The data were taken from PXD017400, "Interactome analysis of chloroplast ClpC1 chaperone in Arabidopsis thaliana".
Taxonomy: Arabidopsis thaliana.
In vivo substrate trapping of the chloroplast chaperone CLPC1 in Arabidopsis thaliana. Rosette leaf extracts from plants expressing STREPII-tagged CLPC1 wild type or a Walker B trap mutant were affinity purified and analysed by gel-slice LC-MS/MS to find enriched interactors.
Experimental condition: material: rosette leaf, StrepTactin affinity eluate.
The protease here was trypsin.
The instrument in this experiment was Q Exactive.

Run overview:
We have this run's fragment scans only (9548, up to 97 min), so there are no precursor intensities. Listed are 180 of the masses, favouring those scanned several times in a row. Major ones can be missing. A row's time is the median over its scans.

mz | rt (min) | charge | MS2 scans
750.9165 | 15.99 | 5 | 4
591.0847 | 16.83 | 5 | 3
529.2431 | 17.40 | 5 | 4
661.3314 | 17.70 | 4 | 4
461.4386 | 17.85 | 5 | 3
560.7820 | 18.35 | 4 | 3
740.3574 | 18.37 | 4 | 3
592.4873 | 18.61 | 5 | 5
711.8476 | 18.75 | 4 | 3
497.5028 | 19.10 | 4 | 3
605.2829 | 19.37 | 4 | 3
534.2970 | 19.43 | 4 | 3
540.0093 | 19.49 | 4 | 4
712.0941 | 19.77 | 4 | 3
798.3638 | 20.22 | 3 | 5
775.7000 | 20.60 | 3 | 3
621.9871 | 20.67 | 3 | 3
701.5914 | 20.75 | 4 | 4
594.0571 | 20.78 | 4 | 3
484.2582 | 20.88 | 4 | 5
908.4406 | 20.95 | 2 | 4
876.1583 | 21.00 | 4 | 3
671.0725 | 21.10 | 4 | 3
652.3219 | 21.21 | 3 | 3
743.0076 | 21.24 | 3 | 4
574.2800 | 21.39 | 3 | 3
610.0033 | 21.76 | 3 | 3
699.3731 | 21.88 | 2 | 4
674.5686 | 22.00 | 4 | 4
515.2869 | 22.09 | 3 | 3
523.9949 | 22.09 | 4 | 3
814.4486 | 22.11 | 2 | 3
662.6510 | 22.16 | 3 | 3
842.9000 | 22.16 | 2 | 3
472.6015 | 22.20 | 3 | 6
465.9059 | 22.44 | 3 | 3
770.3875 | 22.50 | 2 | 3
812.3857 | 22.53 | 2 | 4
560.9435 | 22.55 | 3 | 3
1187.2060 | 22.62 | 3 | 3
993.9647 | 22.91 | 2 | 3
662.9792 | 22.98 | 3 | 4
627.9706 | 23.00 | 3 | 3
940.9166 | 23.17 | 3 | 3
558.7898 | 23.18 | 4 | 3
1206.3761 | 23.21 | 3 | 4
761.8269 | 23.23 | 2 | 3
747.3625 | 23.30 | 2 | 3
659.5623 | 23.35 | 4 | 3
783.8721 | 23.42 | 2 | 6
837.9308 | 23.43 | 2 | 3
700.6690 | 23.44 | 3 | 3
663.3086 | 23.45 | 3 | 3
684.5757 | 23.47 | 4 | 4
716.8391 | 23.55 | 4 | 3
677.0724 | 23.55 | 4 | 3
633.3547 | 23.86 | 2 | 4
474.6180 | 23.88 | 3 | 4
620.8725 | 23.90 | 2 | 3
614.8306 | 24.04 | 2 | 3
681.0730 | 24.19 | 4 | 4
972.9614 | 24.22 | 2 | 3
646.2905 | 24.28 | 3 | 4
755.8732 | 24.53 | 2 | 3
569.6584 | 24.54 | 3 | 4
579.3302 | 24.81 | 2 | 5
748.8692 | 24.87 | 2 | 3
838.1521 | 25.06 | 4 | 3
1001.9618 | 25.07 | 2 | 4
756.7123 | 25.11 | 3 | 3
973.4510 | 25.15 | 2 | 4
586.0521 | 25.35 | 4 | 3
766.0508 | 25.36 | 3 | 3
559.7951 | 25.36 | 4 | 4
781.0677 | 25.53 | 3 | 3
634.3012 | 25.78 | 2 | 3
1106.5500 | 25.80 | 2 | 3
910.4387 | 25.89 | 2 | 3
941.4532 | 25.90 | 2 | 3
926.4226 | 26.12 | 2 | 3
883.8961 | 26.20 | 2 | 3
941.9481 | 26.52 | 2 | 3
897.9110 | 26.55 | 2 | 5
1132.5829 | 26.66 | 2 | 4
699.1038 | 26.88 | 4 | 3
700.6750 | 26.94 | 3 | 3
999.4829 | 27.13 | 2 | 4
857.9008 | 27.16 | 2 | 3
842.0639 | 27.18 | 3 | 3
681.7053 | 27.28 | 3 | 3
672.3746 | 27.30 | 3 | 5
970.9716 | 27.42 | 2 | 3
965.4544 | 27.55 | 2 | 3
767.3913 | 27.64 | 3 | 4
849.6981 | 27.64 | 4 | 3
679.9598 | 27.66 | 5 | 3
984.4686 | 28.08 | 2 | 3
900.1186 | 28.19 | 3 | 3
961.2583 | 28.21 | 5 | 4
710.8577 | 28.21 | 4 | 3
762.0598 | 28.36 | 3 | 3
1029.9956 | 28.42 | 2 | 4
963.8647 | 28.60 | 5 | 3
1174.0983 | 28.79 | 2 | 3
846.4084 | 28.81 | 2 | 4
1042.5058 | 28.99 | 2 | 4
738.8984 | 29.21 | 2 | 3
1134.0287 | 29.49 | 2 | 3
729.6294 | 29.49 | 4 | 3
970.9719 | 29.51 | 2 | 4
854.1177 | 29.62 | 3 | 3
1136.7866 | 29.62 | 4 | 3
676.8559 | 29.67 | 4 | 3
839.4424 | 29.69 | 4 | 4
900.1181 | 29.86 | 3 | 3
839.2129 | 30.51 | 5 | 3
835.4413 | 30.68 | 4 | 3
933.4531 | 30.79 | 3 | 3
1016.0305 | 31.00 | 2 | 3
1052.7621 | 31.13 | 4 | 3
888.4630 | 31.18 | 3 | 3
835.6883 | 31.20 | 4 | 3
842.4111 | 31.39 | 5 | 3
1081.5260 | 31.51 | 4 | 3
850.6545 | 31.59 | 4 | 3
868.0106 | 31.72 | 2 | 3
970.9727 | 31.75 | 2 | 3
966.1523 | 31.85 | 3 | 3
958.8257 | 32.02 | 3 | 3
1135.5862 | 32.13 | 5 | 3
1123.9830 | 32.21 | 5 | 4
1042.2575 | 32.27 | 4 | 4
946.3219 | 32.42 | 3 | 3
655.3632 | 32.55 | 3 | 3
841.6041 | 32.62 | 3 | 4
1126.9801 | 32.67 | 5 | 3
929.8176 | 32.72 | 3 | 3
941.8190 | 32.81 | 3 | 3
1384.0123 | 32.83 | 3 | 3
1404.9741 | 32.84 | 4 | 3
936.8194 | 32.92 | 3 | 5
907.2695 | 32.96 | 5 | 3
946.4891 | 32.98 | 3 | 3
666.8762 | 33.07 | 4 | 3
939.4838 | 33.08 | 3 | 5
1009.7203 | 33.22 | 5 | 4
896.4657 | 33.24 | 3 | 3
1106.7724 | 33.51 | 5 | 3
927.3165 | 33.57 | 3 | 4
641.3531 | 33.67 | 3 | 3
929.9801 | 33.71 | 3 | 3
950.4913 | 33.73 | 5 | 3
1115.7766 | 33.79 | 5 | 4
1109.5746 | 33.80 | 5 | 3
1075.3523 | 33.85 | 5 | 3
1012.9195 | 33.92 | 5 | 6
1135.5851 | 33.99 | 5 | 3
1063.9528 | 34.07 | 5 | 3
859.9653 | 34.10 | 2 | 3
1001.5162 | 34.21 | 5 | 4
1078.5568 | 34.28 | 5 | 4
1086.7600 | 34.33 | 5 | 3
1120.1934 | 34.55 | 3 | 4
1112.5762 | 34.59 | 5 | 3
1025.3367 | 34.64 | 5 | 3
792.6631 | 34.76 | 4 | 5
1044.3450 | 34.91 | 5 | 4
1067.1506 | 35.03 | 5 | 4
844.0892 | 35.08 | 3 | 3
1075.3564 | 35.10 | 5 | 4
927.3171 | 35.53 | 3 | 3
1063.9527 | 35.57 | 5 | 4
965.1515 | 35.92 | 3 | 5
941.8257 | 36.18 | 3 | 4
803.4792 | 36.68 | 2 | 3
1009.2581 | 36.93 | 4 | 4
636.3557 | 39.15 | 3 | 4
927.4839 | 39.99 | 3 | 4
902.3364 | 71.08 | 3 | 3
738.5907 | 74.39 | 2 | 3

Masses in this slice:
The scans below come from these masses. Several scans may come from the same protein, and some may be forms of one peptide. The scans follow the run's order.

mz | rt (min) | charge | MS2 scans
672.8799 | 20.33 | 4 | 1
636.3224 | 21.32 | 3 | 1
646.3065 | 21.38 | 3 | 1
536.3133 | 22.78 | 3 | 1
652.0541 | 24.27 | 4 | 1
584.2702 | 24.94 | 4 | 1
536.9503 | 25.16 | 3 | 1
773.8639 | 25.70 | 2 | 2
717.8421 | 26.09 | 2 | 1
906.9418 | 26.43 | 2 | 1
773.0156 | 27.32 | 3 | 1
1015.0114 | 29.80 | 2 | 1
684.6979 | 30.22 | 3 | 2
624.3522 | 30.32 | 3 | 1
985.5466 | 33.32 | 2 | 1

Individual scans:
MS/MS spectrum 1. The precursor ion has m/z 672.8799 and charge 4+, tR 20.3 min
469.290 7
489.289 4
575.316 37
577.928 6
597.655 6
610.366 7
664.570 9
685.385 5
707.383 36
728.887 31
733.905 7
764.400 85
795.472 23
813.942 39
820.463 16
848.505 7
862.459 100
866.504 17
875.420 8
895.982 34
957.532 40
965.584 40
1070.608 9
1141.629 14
Annotated peaks:
ion	m/z
y16++	862.459
y14++	764.400
y8	957.532
b10	965.584
y15++	813.942
y16+++	575.316
y6	707.383
y13++	728.887
b9	866.504
y7	820.463
y9	1070.608
b9-H2O	848.505
Top hit: VAGKPKPTSVPVASGNQLHIGNYVVR
Assignment confidence: 90%
Source protein: Aspartyl protease AED3 (AED3, O04496)

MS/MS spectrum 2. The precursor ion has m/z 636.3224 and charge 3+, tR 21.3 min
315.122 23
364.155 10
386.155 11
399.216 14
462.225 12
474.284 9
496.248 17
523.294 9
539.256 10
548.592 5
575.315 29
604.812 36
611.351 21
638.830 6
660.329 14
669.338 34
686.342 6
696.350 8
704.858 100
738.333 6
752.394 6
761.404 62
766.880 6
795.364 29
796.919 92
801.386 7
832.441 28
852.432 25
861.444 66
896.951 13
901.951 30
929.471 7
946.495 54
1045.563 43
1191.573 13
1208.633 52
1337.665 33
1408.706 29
Annotated peaks:
ion	m/z
y13++	704.858
y15++	796.919
y16++	861.444
y14++	761.404
y9	946.495
y11	1208.633
y10	1045.563
y11++	604.812
y12++	669.338
y12	1337.665
y13	1408.706
y6	575.315
y8	832.441
y16-H2O++	852.432
y12-H2O++	660.329
y17++	896.951
y10++	523.294
y13-NH3++	696.350
y9-NH3	929.471
y7-H2O	686.342
y14-H2O++	752.394
Top hit: NAEALAEYVNKEGGTNVK
Assignment confidence: 99%
Source protein: Protein disulfide-isomerase like 2-1 (PDIL2-1, O22263)

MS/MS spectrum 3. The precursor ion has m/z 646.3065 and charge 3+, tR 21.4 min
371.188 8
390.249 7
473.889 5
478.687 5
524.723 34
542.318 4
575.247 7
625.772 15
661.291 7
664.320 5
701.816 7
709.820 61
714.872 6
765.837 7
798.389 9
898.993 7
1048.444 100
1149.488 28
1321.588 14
Annotated peaks:
ion	m/z
y8	1048.444
y12++	709.820
y8++	524.723
y9	1149.488
y10++	625.772
y11	1321.588
PATT internal	371.188
y11++	661.291
y9++	575.247
Top hit: LLYEPATTPC(cam)GHTFC(cam)R(me)
Assignment confidence: 35%
Other contenders: anything else (confidence 65%)
Source protein: Zinc finger (C3HC4-type RING finger) family protein (IAP1, F4ICB5), if the peptide is right

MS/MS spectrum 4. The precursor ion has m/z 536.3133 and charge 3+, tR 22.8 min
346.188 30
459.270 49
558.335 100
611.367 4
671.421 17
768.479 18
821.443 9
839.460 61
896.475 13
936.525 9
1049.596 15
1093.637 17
Annotated peaks:
ion	m/z
y5	558.335
b8	839.460
y4	459.270
y3	346.188
y7	768.479
y10	1093.637
y6	671.421
b10	1049.596
b9	936.525
b8-H2O	821.443
y11++	611.367
Top hit: ANSIKPLDPIVLGNR
Assignment confidence: 99%
Source protein: Zinc finger (C3HC4-type RING finger) family protein (IAP1, F4ICB5)

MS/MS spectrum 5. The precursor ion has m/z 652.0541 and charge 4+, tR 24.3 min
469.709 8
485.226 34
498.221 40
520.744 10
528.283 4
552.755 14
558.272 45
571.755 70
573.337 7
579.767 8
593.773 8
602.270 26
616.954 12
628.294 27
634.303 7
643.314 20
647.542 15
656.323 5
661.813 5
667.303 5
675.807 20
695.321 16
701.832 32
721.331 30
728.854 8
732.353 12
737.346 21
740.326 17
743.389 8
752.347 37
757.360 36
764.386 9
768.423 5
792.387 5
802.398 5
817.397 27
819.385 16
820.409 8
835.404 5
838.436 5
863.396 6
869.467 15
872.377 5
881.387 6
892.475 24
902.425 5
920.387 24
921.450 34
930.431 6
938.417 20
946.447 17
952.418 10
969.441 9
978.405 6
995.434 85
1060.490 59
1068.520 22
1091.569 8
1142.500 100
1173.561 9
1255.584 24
Annotated peaks:
ion	m/z
y10	1142.500
y9	995.434
y10++	571.755
y4	558.272
y9++	498.221
y6	752.347
b6	757.360
b8++	485.226
y12++	701.832
y11++	628.294
b10++	602.270
y8-H2O	920.387
y11	1255.584
y13++	737.346
b11++	675.807
b5	643.314
y8	938.417
b6-NH3	740.326
y5	695.321
precursor-H2O++++	647.542
y16+++	616.954
b12++	732.353
b8-NH3	952.418
b8	969.441
y8++	469.709
y7	881.387
y9-NH3	978.405
y7-H2O	863.396
b11-NH3++	667.303
b4	528.283
Top hit: DRQKDNPDYAFLFGGEGHGYYR
Assignment confidence: 99%
Source protein: SUPPRESSOR-OF-WHITE-APRICOT/SURP RNA-binding domain containing protein 1 (SWAP1, O49570)

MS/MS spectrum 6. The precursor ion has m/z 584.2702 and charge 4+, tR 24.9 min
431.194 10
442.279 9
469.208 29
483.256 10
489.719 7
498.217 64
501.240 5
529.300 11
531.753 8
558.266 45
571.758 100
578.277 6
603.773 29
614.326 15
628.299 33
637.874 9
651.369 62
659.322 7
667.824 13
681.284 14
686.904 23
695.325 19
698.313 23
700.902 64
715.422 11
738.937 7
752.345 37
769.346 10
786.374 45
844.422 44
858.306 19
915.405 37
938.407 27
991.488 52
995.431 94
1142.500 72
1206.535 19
Against scan 5, this peptide measures about 271.14 Da lighter. Shared peaks include scan 5's y5, y6, y8, y9, y9++, y10, y10++ and y11++. Shifted by that mass: that scan's b8 to 698.313 (b6 here).
Annotated peaks:
ion	m/z
y10++	571.758
y9	995.431
y10	1142.500
y9++	498.217
y4	558.266
y6	752.345
y11++	628.299
b4-NH3	469.208
y8	938.407
b6	698.313
y5	695.325
b6-NH3	681.284
b7++	431.194
y3	501.240
Top hit: QKDNPDYAFLFGGEGHGYYR
Assignment confidence: 99%
Source protein: SUPPRESSOR-OF-WHITE-APRICOT/SURP RNA-binding domain containing protein 1 (SWAP1, O49570)

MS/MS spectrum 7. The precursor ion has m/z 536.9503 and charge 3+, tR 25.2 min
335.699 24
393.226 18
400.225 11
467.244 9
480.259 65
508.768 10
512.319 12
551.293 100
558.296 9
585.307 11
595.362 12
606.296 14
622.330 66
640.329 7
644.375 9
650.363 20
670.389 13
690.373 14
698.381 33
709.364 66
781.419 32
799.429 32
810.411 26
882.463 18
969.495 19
Annotated peaks:
ion	m/z
y5	551.293
y7	709.364
y6	622.330
y4	480.259
b6	698.381
b7	799.429
b7-H2O	781.419
y8	810.411
b9-H2O	969.495
b8-H2O	882.463
y3	393.226
a6	670.389
LREL internal	512.319
b7++	400.225
b5	585.307
Top hit: ADLRELTTSAASFAR
Assignment confidence: 99%
Source protein: Zinc finger (C3HC4-type RING finger) family protein (IAP1, F4ICB5)

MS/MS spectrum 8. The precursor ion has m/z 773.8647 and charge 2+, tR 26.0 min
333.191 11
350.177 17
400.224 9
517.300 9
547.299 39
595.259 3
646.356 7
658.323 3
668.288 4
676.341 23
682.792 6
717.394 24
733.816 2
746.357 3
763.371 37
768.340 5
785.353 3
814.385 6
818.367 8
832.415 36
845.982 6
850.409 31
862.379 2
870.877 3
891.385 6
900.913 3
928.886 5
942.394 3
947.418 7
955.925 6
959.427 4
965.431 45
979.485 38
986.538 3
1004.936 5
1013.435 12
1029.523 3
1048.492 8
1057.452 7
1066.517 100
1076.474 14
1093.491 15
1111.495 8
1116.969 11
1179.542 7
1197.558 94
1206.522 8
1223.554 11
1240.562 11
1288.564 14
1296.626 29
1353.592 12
Annotated peaks:
ion	m/z
y9	1066.517
y10	1197.558
y8	979.485
y7	832.415
y11	1296.626
y6	717.394
b3	350.177
y9-H2O	1048.492
y10-H2O	1179.542
y5	646.356
Top hit: SYVMSFDAETLQR
Assignment confidence: 99%
Source protein: UV-B-induced protein At3g17800, chloroplastic (At3g17800, Q9LVJ0)

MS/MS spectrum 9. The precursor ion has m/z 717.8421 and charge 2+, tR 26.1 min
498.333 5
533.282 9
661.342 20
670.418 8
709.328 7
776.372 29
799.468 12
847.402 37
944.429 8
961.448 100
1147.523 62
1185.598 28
Annotated peaks:
ion	m/z
y8	961.448
y9	1147.523
y7	847.402
y6	776.372
y5	661.342
y4	533.282
y8-NH3	944.429
precursor-NH3++	709.328
Top hit: SSLWNADQWATR
Assignment confidence: 99%
Source protein: Probable xyloglucan endotransglucosylase/hydrolase protein 25 (XTH25, Q38907)

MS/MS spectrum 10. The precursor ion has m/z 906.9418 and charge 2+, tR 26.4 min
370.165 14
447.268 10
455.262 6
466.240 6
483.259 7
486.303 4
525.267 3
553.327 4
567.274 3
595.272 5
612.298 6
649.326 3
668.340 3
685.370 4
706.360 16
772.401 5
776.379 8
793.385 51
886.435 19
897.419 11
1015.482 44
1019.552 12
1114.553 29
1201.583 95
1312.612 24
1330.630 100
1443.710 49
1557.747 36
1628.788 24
Annotated peaks:
ion	m/z
y11	1330.630
y10	1201.583
y12	1443.710
y8	1015.482
y13	1557.747
y9	1114.553
y14	1628.788
y11-H2O	1312.612
y7	886.435
b4	370.165
b5	483.259
a5	455.262
b6	612.298
y6	772.401
b6-NH3	595.272
y5	685.370
y5-NH3	668.340
PANLE internal	525.267
Top hit: SPANLESVENSSFYLR
Assignment confidence: 99%
Source protein: Protein EXECUTER 1, chloroplastic (EX1, Q93YW0)

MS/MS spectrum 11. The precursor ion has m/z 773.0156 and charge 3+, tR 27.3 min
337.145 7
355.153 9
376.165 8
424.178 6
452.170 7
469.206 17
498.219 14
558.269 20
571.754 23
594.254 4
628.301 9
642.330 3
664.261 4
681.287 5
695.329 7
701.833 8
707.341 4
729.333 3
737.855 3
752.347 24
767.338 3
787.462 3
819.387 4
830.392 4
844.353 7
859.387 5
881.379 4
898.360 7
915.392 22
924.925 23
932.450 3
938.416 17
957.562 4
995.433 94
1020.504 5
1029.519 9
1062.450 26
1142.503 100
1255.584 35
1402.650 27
Against scan 6, the neutral mass is about 17.03 Da lighter. Recurring here: that scan's y5, y6, y8, y9, y9++, y10, y10++ and y11++. Shifted by that mass: that scan's b6 to 681.287.
Annotated peaks:
ion	m/z
y10	1142.503
y9	995.433
y11	1255.584
y12	1402.650
b9	1062.450
y6	752.347
y16++	924.925
y10++	571.754
b8	915.392
y4	558.269
b4	469.206
y8	938.416
y9++	498.219
y11++	628.301
y12++	701.833
b3-H2O	337.145
y5	695.329
b8-NH3	898.360
b7	844.353
b4-NH3	452.170
b6	681.287
PDYAFL internal	707.341
PDYAF internal	594.254
b6-NH3	664.261
y7	881.379
precursor-NH3+++	767.338
Top hit: (pyro)-QKDNPDYAFLFGGEGHGYYR
Assignment confidence: 99%
Source protein: SUPPRESSOR-OF-WHITE-APRICOT/SURP RNA-binding domain containing protein 1 (SWAP1, O49570)

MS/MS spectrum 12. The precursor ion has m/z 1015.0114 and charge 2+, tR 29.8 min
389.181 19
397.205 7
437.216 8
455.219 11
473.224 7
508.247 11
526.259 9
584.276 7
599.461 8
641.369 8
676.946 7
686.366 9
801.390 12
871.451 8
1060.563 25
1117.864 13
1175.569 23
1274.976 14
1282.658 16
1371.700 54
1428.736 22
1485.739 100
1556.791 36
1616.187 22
Annotated peaks:
ion	m/z
y14	1485.739
y12	1371.700
y15	1556.791
y9	1060.563
y10	1175.569
y13	1428.736
b4-H2O	455.219
b5-H2O	526.259
y12++	686.366
b4	473.224
Top hit: ELETAGGPVDLTDDLDKLQ
Assignment confidence: 90%
Source protein: Plastid-lipid-associated protein 6, chloroplastic (PAP6, Q9LW57)

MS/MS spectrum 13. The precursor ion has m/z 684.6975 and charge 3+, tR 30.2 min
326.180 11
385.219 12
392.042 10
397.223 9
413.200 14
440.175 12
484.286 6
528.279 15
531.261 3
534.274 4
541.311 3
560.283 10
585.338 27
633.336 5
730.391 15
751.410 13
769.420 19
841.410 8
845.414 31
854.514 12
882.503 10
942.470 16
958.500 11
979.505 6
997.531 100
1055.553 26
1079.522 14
Annotated peaks:
ion	m/z
b9	997.531
y8	845.414
b5	585.338
y10	1055.553
b7	769.420
y7	730.391
y10++	528.279
DVTP internal	413.200
b7-H2O	751.410
a8	854.514
b3	385.219
y9	958.500
y5	560.283
b8	882.503
y4	397.223
b4	484.286
y12-H2O++	633.336
Top hit: RIDVTPSLDPLDGLYIGAH
Assignment confidence: 99%
Source protein: Protein EXECUTER 1, chloroplastic (EX1, Q93YW0)

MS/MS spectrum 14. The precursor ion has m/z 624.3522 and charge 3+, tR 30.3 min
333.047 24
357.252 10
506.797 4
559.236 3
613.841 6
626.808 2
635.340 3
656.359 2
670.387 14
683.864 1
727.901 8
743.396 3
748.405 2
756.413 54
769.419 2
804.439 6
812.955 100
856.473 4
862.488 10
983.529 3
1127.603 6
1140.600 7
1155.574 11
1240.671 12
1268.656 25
Annotated peaks:
ion	m/z
y15++	812.955
y14++	756.413
y12++	670.387
y3	357.252
y16++	862.488
y13++	727.901
y15-NH3++	804.439
y10	1127.603
y11++	613.841
y9++	506.797
y8	856.473
y7	743.396
Top hit: FVIGDIVDRLSGNQPLK
Assignment confidence: 99%
Source protein: Protein EXECUTER 1, chloroplastic (EX1, Q93YW0)

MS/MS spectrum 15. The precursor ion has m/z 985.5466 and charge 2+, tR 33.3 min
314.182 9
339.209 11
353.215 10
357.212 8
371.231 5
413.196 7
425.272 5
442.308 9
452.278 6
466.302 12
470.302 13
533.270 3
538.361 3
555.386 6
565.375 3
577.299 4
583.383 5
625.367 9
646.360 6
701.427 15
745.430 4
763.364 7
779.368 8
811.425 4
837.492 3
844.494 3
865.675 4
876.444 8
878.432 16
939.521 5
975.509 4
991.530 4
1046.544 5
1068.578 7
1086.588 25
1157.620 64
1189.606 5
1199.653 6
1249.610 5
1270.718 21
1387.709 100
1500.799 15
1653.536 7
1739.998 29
Annotated peaks:
ion	m/z
y13	1387.709
b17	1739.998
y14	1500.799
b5	470.302
b4-H2O	339.209
b4	357.212
y8	876.444
y7	763.364
a6	555.386
b6	583.383
y11	1189.606
y9	975.509
y5	577.299
b6-H2O	565.375
Top hit: GVSLLLPTDVVIADKFAPD
Assignment confidence: 99%
Source protein: Phosphoglycerate kinase 2, chloroplastic (At1g56190, P50318) (or a close relative)

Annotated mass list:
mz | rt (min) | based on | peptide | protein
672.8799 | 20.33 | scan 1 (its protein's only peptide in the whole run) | VAGKPKPTSVPVASGNQLHIGNYVVR | AED3 (rests on one peptide)
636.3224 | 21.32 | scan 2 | NAEALAEYVNKEGGTNVK | PDIL2-1
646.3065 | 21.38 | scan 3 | LLYEPATTPC(cam)GHTFC(cam)R(me) (only a guess) | IAP1, if the peptide is right
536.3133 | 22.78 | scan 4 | ANSIKPLDPIVLGNR | IAP1
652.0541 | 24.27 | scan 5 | DRQKDNPDYAFLFGGEGHGYYR | SWAP1
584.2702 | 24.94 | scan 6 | QKDNPDYAFLFGGEGHGYYR | SWAP1
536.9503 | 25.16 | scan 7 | ADLRELTTSAASFAR | IAP1
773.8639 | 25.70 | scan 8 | SYVMSFDAETLQR | At3g17800
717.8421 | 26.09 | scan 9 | SSLWNADQWATR | XTH25
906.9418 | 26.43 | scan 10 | SPANLESVENSSFYLR | EX1
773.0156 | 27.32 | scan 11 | (pyro)-QKDNPDYAFLFGGEGHGYYR | SWAP1
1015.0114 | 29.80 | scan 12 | ELETAGGPVDLTDDLDKLQ | PAP6
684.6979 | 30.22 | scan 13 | RIDVTPSLDPLDGLYIGAH | EX1
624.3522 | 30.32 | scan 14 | FVIGDIVDRLSGNQPLK | EX1
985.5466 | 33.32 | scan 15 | GVSLLLPTDVVIADKFAPD | At1g56190 (or a close relative)

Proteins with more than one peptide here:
- Scans 4 and 7: 2 peptides of Zinc finger (C3HC4-type RING finger) family protein (IAP1, F4ICB5). These scans cover residues 65-79 and 390-404 of its 491 residues. Scan 3 may belong here too.
- Scans 5, 6 and 11: 2 peptides of SUPPRESSOR-OF-WHITE-APRICOT/SURP RNA-binding domain containing protein 1 (SWAP1, O49570). These scans cover residues 150-171 of its 650 residues.
- Scans 10, 13 and 14: 3 peptides of Protein EXECUTER 1, chloroplastic (EX1, Q93YW0). These scans cover residues 413-429, 434-449 and 530-548 of its 684 residues.